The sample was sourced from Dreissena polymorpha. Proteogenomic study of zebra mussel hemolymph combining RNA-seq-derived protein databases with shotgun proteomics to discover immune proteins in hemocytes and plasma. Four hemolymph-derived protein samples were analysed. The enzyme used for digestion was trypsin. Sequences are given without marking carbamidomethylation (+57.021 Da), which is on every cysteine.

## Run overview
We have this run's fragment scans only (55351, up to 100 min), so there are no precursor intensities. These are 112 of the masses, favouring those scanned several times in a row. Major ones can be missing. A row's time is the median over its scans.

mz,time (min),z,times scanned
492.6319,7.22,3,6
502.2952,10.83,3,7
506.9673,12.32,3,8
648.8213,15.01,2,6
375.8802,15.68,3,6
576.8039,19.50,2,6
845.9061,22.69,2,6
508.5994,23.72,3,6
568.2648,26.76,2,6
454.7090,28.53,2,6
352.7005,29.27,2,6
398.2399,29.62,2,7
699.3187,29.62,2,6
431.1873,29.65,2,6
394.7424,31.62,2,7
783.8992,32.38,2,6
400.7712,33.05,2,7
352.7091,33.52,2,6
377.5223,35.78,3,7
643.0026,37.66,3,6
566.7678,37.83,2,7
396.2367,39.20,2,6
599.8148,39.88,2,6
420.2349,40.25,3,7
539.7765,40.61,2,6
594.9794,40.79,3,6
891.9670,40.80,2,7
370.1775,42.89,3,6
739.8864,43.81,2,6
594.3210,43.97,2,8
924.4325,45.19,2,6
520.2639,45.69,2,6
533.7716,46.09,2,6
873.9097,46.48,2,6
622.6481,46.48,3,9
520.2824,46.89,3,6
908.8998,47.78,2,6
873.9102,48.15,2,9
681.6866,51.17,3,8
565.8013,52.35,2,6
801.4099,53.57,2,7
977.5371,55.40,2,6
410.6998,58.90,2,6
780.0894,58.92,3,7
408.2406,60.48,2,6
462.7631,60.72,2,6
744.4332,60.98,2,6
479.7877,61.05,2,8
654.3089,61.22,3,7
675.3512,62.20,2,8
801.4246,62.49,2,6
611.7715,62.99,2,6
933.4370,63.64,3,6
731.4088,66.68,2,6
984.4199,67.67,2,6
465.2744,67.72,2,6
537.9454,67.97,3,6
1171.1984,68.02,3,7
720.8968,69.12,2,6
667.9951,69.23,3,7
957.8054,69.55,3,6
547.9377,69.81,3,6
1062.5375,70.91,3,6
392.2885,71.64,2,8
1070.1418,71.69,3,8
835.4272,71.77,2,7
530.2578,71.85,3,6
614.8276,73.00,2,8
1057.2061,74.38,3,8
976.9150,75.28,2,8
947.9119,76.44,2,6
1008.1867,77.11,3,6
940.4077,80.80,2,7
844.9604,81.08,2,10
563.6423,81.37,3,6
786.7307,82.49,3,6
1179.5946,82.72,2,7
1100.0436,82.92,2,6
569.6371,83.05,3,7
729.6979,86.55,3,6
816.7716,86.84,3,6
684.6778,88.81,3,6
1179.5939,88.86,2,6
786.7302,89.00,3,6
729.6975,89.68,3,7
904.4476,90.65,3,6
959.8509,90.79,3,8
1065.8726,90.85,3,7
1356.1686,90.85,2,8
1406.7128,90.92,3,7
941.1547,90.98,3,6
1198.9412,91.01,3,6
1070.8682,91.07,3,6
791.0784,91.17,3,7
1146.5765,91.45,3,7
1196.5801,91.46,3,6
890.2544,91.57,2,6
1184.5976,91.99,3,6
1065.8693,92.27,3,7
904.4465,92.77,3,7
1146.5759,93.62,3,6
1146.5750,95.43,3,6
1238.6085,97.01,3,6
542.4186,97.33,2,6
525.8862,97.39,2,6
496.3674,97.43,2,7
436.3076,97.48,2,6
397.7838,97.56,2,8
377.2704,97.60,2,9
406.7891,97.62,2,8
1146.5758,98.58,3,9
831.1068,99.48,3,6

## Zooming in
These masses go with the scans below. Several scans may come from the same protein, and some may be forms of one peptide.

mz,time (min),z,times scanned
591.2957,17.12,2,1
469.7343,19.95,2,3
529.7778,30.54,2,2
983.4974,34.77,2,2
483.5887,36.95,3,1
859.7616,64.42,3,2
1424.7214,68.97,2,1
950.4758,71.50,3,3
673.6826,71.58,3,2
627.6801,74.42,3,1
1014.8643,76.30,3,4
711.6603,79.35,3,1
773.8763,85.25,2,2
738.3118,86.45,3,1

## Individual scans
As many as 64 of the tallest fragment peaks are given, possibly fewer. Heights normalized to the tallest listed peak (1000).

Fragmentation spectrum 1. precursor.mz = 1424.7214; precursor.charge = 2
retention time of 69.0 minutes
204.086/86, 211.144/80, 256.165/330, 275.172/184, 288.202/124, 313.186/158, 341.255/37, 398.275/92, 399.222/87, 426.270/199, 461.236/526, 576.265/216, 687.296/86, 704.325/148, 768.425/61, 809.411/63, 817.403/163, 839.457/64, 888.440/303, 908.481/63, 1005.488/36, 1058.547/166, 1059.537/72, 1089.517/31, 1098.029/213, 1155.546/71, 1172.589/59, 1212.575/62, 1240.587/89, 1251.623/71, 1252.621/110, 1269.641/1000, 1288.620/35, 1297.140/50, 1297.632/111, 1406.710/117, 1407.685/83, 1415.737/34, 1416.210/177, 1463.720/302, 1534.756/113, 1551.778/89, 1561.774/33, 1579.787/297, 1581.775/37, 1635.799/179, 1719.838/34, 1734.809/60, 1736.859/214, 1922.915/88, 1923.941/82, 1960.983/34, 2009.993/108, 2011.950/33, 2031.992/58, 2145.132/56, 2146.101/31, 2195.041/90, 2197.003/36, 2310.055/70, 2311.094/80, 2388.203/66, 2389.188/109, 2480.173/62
First choice: AAIIGLDGGASWTTAGHPNGIALQDGEGAK, 0.99
Marked peaks:
256.17,b(3)
275.17,y(3)
313.19,internal ALQ
398.28,a(5)
399.22,internal IGLD
426.27,b(5)
461.24,y(5)
576.27,y(6)
687.30,y(7)-NH3
704.33,y(7)
768.43,b(9)
809.41,y(17)-H2O²⁺
817.40,y(8)
839.46,b(10)
888.44,y(9)
908.48,b(11)-H2O
1005.49,y(20)²⁺
1058.55,y(11)
1089.52,y(23)-NH3²⁺
1098.03,y(23)²⁺
1155.55,y(24)²⁺
1172.59,y(12)
1240.59,y(26)²⁺
1251.62,y(13)-H2O
1252.62,y(13)-NH3
1269.64,y(13)
1288.62,y(27)-NH3²⁺
1297.14,y(27)²⁺
1297.63,y(27)²⁺ isotope
1406.71,y(14)
1416.21,parent-NH3²⁺
1463.72,y(15)
1534.76,y(16)
1561.77,b(17)-H2O
1579.79,b(17)
1635.80,y(17)
1719.84,y(18)-NH3
1736.86,y(18)
1922.92,y(19)
1960.98,b(21)
2145.13,b(23)
2195.04,y(23)
2310.06,y(24)
2388.20,b(25)
2389.19,b(25) isotope
2480.17,y(26)

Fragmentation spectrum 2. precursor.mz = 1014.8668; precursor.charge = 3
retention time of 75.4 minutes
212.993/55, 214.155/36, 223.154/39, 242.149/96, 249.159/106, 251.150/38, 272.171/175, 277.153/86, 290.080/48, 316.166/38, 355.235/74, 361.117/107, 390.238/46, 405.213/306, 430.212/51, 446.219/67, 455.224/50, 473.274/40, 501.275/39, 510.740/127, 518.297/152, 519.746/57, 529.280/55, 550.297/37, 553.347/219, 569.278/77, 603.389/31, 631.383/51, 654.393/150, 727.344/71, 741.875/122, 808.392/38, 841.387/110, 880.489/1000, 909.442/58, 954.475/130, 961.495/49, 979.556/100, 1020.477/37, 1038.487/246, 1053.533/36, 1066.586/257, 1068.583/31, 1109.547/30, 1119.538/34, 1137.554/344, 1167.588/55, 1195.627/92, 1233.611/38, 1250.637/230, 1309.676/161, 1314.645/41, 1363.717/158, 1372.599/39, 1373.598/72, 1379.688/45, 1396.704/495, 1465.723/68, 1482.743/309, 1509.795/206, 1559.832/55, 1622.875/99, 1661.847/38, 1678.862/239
First choice: LQTNPNAGNINIIADLYAEVIGVLCLSR as its M+1 isotope, 0.35; alternatively something unlisted, 0.65
Marked peaks:
214.16,a(2)
242.15,b(2)
316.17,y(5)-NH3²⁺
1066.59,y(19)²⁺
1119.54,b(11)-H2O
1137.55,b(11)
1233.61,b(12)-NH3
1250.64,b(12)
1363.72,b(13)
1661.85,y(15)-NH3
1678.86,y(15)

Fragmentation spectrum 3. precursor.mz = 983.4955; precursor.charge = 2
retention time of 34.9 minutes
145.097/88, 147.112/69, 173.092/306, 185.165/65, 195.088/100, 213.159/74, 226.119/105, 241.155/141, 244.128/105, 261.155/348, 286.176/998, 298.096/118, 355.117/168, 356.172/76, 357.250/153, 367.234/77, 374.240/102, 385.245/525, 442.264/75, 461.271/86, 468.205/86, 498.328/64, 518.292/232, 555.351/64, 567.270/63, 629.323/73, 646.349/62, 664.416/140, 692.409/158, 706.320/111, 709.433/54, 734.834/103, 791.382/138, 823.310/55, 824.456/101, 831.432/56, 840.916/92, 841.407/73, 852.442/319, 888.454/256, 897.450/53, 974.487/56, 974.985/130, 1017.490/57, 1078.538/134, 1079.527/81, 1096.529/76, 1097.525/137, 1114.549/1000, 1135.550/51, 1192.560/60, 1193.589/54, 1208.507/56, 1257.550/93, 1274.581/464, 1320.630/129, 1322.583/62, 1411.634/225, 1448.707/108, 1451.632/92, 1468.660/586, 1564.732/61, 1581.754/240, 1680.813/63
First choice: TAIVIGHCPEGGQQGSLNK, 0.99
Marked peaks:
145.10,a(2)
147.11,y(1)
173.09,b(2)
185.17,internal IV-CO
195.09,internal GH
213.16,internal IV
244.13,y(2)-NH3
261.16,y(2)
286.18,b(3)
298.10,internal HC
355.12,internal GHC
357.25,a(4)
367.23,b(4)-H2O
374.24,y(3)
385.25,b(4)
461.27,y(4)
468.21,internal IGHC
498.33,b(5)
518.29,y(5)
555.35,b(6)
629.32,y(6)-NH3
646.35,y(6)
664.42,a(7)
692.41,b(7)
706.32,y(13)²⁺
734.83,y(14)²⁺
791.38,y(15)²⁺
831.43,y(8)
840.92,y(16)²⁺
852.44,b(8)
888.45,y(9)
897.45,y(17)²⁺
974.49,parent-H2O²⁺
974.99,parent-NH3²⁺
1017.49,y(10)
1078.54,b(10)
1096.53,y(11)-H2O
1097.53,y(11)-NH3
1114.55,y(11)
1135.55,b(11)
1257.55,y(12)-NH3
1274.58,y(12)
1320.63,b(13)
1411.63,y(13)
1448.71,b(14)
1451.63,y(14)-NH3
1468.66,y(14)
1564.73,y(15)-NH3
1581.75,y(15)
1680.81,y(16)

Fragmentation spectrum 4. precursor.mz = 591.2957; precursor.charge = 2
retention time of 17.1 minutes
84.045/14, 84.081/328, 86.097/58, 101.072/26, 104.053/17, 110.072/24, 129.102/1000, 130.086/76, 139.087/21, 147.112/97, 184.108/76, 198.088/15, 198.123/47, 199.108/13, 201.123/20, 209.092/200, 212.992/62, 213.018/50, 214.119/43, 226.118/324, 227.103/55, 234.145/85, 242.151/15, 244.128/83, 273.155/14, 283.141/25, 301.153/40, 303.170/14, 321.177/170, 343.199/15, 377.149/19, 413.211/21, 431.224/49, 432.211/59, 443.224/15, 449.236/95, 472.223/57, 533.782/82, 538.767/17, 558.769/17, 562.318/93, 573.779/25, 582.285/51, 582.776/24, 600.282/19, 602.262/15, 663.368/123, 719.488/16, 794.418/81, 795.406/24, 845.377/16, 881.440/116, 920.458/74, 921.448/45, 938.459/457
First choice: DKGSMTLQSSK, 0.99
Marked peaks:
84.05,immonium Q-NH3
84.08,immonium K-NH3
86.10,immonium L/I
101.07,immonium Q
104.05,immonium M
129.10,y(1)-H2O
130.09,y(1)-NH3
147.11,y(1)
226.12,b(2)-H2O
227.10,b(2)-NH3
234.15,y(2)
242.15,internal LQ
244.13,b(2)
273.16,a(3)
283.14,b(3)-H2O
301.15,b(3)
303.17,y(3)-H2O
321.18,y(3)
343.20,internal TLQ
377.15,internal GSMT
431.22,y(4)-H2O
432.21,y(4)-NH3
449.24,y(4)
533.78,y(10)²⁺
562.32,y(5)
582.29,parent-H2O²⁺
582.78,parent-NH3²⁺
602.26,b(6)-H2O
663.37,y(6)
794.42,y(7)
881.44,y(8)
920.46,y(9)-H2O
938.46,y(9)

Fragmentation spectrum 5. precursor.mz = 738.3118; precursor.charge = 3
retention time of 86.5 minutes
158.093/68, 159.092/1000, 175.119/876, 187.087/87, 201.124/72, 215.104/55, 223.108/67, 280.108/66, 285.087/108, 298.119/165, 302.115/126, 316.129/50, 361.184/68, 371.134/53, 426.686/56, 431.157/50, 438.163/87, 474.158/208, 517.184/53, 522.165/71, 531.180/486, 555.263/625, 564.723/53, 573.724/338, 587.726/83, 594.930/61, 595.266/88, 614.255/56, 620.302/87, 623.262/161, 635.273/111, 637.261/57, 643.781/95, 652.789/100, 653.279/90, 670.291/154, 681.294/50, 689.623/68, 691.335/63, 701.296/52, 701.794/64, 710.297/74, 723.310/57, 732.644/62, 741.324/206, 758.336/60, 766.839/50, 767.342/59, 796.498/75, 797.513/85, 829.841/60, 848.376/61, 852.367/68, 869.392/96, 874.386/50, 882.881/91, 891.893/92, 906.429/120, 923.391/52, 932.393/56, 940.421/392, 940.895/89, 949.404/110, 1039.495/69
First choice: S[+79.9663]WDSYLDNLVAQADGHADR, 0.75; alternatively SWDS[+79.9663]YLDNLVAQADGHADR, 0.15; alternatively SWDSY[+79.9663]LDNLVAQADGHADR, 0.05
These differ only in where the modification sits.
Marked peaks (best match):
158.09,y(1)-NH3
159.09,immonium W
175.12,y(1)
302.12,internal WD
361.18,y(3)
371.13,b(3)-H3PO4
426.69,y(8)-NH3²⁺
555.26,y(5)
670.29,y(6)
691.34,y(13)²⁺
723.31,y(7)-H2O
732.64,parent-NH3³⁺
741.32,y(7)
852.37,y(8)-NH3
869.39,y(8)
923.39,y(9)-NH3
940.42,y(9)
1039.50,y(10)

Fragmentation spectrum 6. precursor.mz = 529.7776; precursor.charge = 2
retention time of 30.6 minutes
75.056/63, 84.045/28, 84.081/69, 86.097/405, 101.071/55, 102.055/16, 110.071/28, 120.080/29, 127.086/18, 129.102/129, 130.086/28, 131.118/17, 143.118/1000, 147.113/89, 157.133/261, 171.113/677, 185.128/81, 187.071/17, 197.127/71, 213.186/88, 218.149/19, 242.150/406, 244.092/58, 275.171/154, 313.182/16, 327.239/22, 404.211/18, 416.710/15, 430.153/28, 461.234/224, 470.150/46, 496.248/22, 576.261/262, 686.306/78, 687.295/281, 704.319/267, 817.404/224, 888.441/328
Against scan 1, the neutral mass is about 1789.89 Da lighter. Shared peaks include scan 1's y(3), y(5), y(6), y(7), y(8) and y(9).
First choice: GIALQDGEGAK, 0.99
Marked peaks:
84.05,immonium E-H2O
84.08,immonium K-NH3
86.10,immonium L/I
101.07,immonium Q
102.06,immonium E
129.10,y(1)-H2O
130.09,y(1)-NH3
143.12,a(2)
147.11,y(1)
157.13,internal IA-CO
171.11,b(2)
185.13,internal IA
187.07,internal GE
218.15,y(2)
242.15,b(3)
244.09,internal QD
275.17,y(3)
404.21,y(4)
430.15,internal QDGE
461.23,y(5)
576.26,y(6)
686.31,y(7)-H2O
687.30,y(7)-NH3
704.32,y(7)
817.40,y(8)
888.44,y(9)

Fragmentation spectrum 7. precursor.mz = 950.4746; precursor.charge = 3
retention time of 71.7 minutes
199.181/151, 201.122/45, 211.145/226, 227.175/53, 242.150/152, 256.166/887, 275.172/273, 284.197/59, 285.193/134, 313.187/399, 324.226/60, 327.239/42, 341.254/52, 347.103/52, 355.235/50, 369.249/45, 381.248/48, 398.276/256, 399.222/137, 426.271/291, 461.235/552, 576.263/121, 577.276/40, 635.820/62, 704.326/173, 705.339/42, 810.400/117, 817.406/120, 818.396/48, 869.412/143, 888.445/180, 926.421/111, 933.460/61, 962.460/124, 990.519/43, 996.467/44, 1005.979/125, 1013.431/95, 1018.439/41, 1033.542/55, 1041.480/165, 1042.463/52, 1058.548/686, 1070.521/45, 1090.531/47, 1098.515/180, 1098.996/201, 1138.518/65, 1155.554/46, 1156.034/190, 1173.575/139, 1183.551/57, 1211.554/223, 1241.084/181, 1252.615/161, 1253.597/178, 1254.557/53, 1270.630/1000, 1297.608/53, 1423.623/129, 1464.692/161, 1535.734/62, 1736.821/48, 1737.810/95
Relative to scan 1, this peptide measures about 0.97 Da heavier. The peaks in common include scan 1's b(5), y(3), y(5), y(6), y(7), y(8), y(9) and y(11). Shifted by that mass, divided by the ion's charge: scan 1's y(12) to 1173.58, y(13) to 1270.63, y(15) to 1464.69, y(16) to 1535.73, y(20)²⁺ to 1005.98.
First choice: AAIIGLDGGASWTTAGHPN[+0.9840]GIALQDGEGAK, 0.99
Marked peaks:
199.18,internal II-CO
201.12,y(2)-NH3
227.18,internal II
242.15,internal LQ
256.17,b(3)
275.17,y(3)
284.20,internal IIG
313.19,internal ALQ
341.25,a(4)
355.24,internal AIIG
369.25,b(4)
398.28,a(5)
399.22,internal IGLD
426.27,b(5)
461.24,y(5)
576.26,y(6)
635.82,y(13)²⁺
704.33,y(7)
817.41,y(8)
869.41,y(18)²⁺
888.45,y(9)
962.46,y(19)²⁺
1005.98,y(20)²⁺
1058.55,y(11)
1098.52,y(23)²⁺
1155.55,y(12)-H2O
1156.03,y(24)²⁺
1173.58,y(12)
1241.08,y(26)²⁺
1252.62,y(13)-H2O
1253.60,y(13)-NH3
1270.63,y(13)
1297.61,y(27)²⁺
1464.69,y(15)
1535.73,y(16)

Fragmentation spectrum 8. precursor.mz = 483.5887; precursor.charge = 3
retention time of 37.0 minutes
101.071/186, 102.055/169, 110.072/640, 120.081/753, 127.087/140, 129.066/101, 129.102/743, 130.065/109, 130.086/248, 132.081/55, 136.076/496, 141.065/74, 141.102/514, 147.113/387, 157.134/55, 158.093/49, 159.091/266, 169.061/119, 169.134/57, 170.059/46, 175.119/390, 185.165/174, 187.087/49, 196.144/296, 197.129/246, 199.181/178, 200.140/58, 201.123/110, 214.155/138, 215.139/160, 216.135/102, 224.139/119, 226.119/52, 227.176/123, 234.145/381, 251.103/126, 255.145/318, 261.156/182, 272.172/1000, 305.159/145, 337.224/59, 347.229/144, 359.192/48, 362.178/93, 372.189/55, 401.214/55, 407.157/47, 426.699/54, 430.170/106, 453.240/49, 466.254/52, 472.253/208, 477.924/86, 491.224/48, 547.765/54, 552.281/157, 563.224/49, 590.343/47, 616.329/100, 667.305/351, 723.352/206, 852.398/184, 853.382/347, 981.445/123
First choice: QLLLEEGGHAEPR, 0.99
Marked peaks:
101.07,a(1)
102.06,immonium E
110.07,immonium H
158.09,y(1)-NH3
175.12,y(1)
214.16,a(2)
224.14,b(2)-H2O
255.15,y(2)-NH3
272.17,y(2)
305.16,y(5)²⁺
337.22,b(3)-H2O
362.18,y(7)²⁺
401.21,y(3)
426.70,y(8)²⁺
472.25,y(4)
491.22,y(9)²⁺
547.77,y(10)²⁺
723.35,y(7)
852.40,y(8)
981.45,y(9)

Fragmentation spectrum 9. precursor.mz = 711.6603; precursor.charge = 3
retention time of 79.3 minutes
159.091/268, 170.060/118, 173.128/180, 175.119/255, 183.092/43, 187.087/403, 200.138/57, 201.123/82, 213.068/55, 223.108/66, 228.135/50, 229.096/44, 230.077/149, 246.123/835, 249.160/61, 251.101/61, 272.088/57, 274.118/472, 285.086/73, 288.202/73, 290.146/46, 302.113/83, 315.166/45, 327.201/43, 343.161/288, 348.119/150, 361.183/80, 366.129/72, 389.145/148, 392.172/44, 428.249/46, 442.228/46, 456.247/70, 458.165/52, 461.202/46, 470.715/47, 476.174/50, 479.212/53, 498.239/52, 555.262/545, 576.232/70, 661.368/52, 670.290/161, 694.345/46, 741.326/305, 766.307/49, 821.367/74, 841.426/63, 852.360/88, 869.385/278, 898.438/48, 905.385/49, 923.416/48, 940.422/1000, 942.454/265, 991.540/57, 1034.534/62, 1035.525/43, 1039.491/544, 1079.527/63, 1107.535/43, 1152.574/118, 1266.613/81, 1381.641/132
First choice: SWDSYLDNLVAQADGHADR, 0.99
Marked peaks:
159.09,immonium W
175.12,y(1)
200.14,internal NL-CO
223.11,internal SY-CO
228.14,internal NL
230.08,internal DN
246.12,a(2)
251.10,internal SY
274.12,b(2)
290.15,y(2)
302.11,internal WD
327.20,internal NLV
343.16,internal LDN
348.12,internal DSY-H2O
361.18,y(3)
366.13,internal DSY
389.15,b(3)
442.23,internal DNLV
456.25,internal LDNL
458.17,b(4)-H2O
470.72,y(9)²⁺
476.17,b(4)
479.21,internal DSYL
498.24,y(4)
555.26,y(5)
670.29,y(6)
741.33,y(7)
852.36,y(8)-NH3
869.39,y(8)
940.42,y(9)
1039.49,y(10)
1152.57,y(11)
1266.61,y(12)
1381.64,y(13)

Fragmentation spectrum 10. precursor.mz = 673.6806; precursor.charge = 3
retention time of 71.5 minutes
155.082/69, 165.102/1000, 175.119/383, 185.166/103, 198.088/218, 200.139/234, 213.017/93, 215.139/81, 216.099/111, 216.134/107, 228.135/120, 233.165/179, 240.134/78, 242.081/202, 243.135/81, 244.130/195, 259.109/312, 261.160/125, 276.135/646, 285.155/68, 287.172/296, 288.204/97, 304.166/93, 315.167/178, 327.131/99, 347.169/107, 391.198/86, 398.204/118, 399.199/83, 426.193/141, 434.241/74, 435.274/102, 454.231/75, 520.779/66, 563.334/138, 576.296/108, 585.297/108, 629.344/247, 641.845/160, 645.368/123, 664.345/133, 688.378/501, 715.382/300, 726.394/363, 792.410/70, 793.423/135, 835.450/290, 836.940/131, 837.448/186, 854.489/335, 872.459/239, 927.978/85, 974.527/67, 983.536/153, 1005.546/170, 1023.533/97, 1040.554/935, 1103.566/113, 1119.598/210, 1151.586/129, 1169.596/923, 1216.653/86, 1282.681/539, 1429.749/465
First choice: FQASGVFLEGEKYQFLR, 0.99
Marked peaks:
175.12,y(1)
198.09,internal ASG-H2O
215.14,internal LE-CO
216.10,internal ASG
233.17,internal FL-CO
243.14,internal LE
244.13,internal SGV
259.11,b(2)-NH3
261.16,internal FL
276.14,b(2)
288.20,y(2)
304.17,internal GVF
315.17,internal GEK
347.17,b(3)
391.20,internal SGVF
435.27,y(3)
520.78,y(8)²⁺
563.33,y(4)
576.30,y(9)-H2O²⁺
585.30,y(9)²⁺
641.85,y(10)²⁺
715.38,y(11)²⁺
726.39,y(5)
793.42,y(13)²⁺
836.94,y(14)²⁺
837.45,y(14)²⁺ isotope
854.49,y(6)
872.46,y(15)²⁺
927.98,y(16)-NH3²⁺
983.54,y(7)
1023.53,y(8)-NH3
1040.55,y(8)
1151.59,y(9)-H2O
1169.60,y(9)
1282.68,y(10)
1429.75,y(11)

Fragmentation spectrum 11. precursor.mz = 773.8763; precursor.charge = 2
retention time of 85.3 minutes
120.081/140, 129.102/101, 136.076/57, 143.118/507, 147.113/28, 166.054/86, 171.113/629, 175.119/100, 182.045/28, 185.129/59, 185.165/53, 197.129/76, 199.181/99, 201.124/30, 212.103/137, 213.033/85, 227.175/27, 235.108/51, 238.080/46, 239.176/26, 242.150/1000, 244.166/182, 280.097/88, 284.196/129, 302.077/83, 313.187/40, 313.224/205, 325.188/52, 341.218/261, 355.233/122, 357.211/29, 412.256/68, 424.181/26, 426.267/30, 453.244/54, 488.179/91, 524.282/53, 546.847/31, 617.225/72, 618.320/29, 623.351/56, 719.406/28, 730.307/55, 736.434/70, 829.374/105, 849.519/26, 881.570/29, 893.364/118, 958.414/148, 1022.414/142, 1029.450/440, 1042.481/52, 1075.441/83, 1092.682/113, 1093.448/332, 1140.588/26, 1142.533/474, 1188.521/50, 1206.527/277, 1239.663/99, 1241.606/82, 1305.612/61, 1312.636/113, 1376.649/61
First choice: AVAVIAEYLESVNM[+15.9949] plus a sodium ion in place of a proton (+21.982 Da), site not determined, 0.90
Marked peaks:
136.08,immonium Y
143.12,a(2)
166.05,y(1)
171.11,b(2)
185.13,internal IA
242.15,b(3)
280.10,y(2)
284.20,internal AVI
313.22,a(4)
341.22,b(4)
355.23,internal AVIA
617.23,y(5)
730.31,y(6)
829.37,y(7)-CH4SO
893.36,y(7)
958.41,y(8)-CH4SO
1022.41,y(8)
1029.45,y(9)-CH4SO
1075.44,y(9)-H2O
1093.45,y(9)
1142.53,y(10)-CH4SO
1188.52,y(10)-H2O
1206.53,y(10)
1241.61,y(11)-CH4SO
1305.61,y(11)
1312.64,y(12)-CH4SO
1376.65,y(12)

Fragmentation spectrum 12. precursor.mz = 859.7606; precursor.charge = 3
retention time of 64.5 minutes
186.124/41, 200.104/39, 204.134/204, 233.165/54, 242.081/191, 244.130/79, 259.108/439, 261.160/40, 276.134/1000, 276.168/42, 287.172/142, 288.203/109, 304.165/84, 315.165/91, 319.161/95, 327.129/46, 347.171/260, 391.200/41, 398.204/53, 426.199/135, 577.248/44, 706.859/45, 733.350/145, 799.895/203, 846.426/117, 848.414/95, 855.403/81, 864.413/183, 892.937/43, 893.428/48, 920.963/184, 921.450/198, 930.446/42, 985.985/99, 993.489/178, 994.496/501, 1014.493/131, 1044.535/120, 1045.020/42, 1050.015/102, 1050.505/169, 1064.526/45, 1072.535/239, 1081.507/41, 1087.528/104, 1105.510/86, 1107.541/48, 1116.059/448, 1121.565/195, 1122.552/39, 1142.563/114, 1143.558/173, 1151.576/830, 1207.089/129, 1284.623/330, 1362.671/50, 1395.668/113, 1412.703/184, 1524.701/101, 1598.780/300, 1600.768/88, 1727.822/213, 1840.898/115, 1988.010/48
Relative to scan 10, this peptide measures about 558.24 Da heavier. The peaks in common include scan 10's b(2) and b(3). Shifted by that mass: that scan's y(1) to 733.35 (y(6) here), y(2) to 846.43 (y(7) here), y(4) to 1121.57 (y(9) here), y(5) to 1284.62 (y(10) here), y(6) to 1412.70 (y(11) here).
First choice: FQASGVFLEGEKYQFLREEDGK, 0.99
Marked peaks:
186.12,y(2)-H2O
200.10,internal QA
204.13,y(2)
233.17,internal FL-CO
244.13,internal SGV
259.11,b(2)-NH3
261.16,internal FL
276.13,b(2)
304.17,internal GVF
315.17,internal GEK
319.16,y(3)
347.17,b(3)
391.20,internal SGVF
577.25,y(5)
706.86,y(11)²⁺
733.35,y(6)
799.90,y(13)²⁺
846.43,y(7)
855.40,y(14)-H2O²⁺
864.41,y(14)²⁺
920.96,y(15)²⁺
985.99,y(16)-NH3²⁺
993.49,y(8)
994.50,y(16)²⁺
1072.54,y(18)²⁺
1107.54,y(19)-NH3²⁺
1116.06,y(19)²⁺
1121.57,y(9)
1142.56,y(20)-H2O²⁺
1151.58,y(20)²⁺
1207.09,b(21)-H2O²⁺
1284.62,y(10)
1395.67,y(11)-NH3
1412.70,y(11)
1598.78,y(13)
1727.82,y(14)
1840.90,y(15)
1988.01,y(16)

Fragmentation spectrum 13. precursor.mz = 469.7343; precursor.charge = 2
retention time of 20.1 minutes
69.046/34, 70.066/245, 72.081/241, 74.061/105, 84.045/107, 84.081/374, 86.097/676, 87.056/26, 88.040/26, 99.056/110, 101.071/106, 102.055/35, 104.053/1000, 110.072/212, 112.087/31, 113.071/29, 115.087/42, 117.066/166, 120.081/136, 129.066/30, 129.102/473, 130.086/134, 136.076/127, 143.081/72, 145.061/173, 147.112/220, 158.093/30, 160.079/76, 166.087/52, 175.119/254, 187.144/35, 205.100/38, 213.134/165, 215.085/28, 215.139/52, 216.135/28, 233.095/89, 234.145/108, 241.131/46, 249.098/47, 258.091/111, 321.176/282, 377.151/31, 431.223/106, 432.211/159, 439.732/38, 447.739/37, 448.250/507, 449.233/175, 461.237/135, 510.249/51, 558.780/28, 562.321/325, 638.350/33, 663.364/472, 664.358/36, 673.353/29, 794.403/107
Against scan 4, this peptide measures about 243.12 Da lighter. The peaks in common include scan 4's y(1), y(2), y(3), y(4), y(5), y(6) and y(7).
First choice: GSMTLQSSK, 0.99
Marked peaks:
74.06,immonium T
84.05,immonium Q-NH3
84.08,immonium K-NH3
86.10,immonium L/I
101.07,immonium Q
104.05,immonium M
117.07,a(2)
129.10,y(1)-H2O
130.09,y(1)-NH3
145.06,b(2)
147.11,y(1)
187.14,internal TL-CO
205.10,internal MT-CO
215.09,internal MT-H2O
215.14,internal TL
216.14,y(2)-H2O
233.10,internal MT
234.15,y(2)
258.09,b(3)-H2O
321.18,y(3)
377.15,b(4)
431.22,y(4)-H2O
432.21,y(4)-NH3
449.23,y(4)
562.32,y(5)
663.36,y(6)
794.40,y(7)

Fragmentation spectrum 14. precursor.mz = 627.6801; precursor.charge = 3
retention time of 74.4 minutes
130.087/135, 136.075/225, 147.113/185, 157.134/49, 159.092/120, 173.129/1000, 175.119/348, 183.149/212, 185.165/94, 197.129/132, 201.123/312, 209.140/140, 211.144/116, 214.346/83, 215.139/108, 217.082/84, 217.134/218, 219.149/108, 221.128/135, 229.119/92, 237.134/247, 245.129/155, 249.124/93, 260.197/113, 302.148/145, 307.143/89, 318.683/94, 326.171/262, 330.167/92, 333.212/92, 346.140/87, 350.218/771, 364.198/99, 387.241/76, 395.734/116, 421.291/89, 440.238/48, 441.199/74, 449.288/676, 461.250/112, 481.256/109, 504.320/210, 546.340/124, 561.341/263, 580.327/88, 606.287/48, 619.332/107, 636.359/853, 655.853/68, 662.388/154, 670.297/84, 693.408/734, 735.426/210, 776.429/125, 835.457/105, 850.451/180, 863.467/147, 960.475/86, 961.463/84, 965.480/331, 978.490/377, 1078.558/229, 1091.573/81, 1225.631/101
First choice: IVHVPFPLDSNTGPFIK, 0.99
Marked peaks:
130.09,y(1)-NH3
147.11,y(1)
185.17,a(2)
260.20,y(2)
302.15,internal GPF
326.17,internal PLD
350.22,b(3)
395.73,b(7)²⁺
421.29,a(4)
449.29,b(4)
481.26,internal HVPF
504.32,y(4)
546.34,b(5)
561.34,y(5)
662.39,y(6)
693.41,b(6)
776.43,y(7)
863.47,y(8)
960.48,y(9)-H2O
961.46,y(9)-NH3
978.49,y(9)
1091.57,y(10)

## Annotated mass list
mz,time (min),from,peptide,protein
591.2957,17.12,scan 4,DKGSMTLQSSK,Profilin (A0A9D4I3M4)
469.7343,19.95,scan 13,GSMTLQSSK,Profilin (A0A9D4I3M4)
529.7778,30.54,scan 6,GIALQDGEGAK,Profilin (A0A9D4I3M4)
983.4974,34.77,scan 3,TAIVIGHCPEGGQQGSLNK,Profilin (A0A9D4I3M4)
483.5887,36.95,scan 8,QLLLEEGGHAEPR,Furry (A0A9D4QUJ8)
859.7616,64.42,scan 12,FQASGVFLEGEKYQFLREEDGK,Profilin (A0A9D4I3M4)
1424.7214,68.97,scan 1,AAIIGLDGGASWTTAGHPNGIALQDGEGAK,Profilin (A0A9D4I3M4)
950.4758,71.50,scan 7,AAIIGLDGGASWTTAGHPN[+0.9840]GIALQDGEGAK,Profilin (A0A9D4I3M4)
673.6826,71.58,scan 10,FQASGVFLEGEKYQFLR,Profilin (A0A9D4I3M4)
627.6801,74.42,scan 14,IVHVPFPLDSNTGPFIK,Protein FAM91A1 (A0A9D4KZP2)
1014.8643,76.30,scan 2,LQTNPNAGNINIIADLYAEVIGVLCLSR as its M+1 isotope (only a guess),"Furry (A0A9D4QUJ8), if the peptide is right"
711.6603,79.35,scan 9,SWDSYLDNLVAQADGHADR,Profilin (A0A9D4I3M4)
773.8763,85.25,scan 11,"AVAVIAEYLESVNM[+15.9949] plus a sodium ion in place of a proton (+21.982 Da), site not determined",Profilin (A0A9D4I3M4)
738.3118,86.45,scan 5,S[+79.9663]WDSYLDNLVAQADGHADR (site uncertain),Profilin (A0A9D4I3M4)

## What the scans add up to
- Scans 1, 3, 4, 5, 6, 7, 9, 10, 11, 12 and 13: 9 peptides of Profilin (DPMN_048050, A0A9D4I3M4). These scans cover residues 2-50, 63-84 and 92-135 of its 135 residues.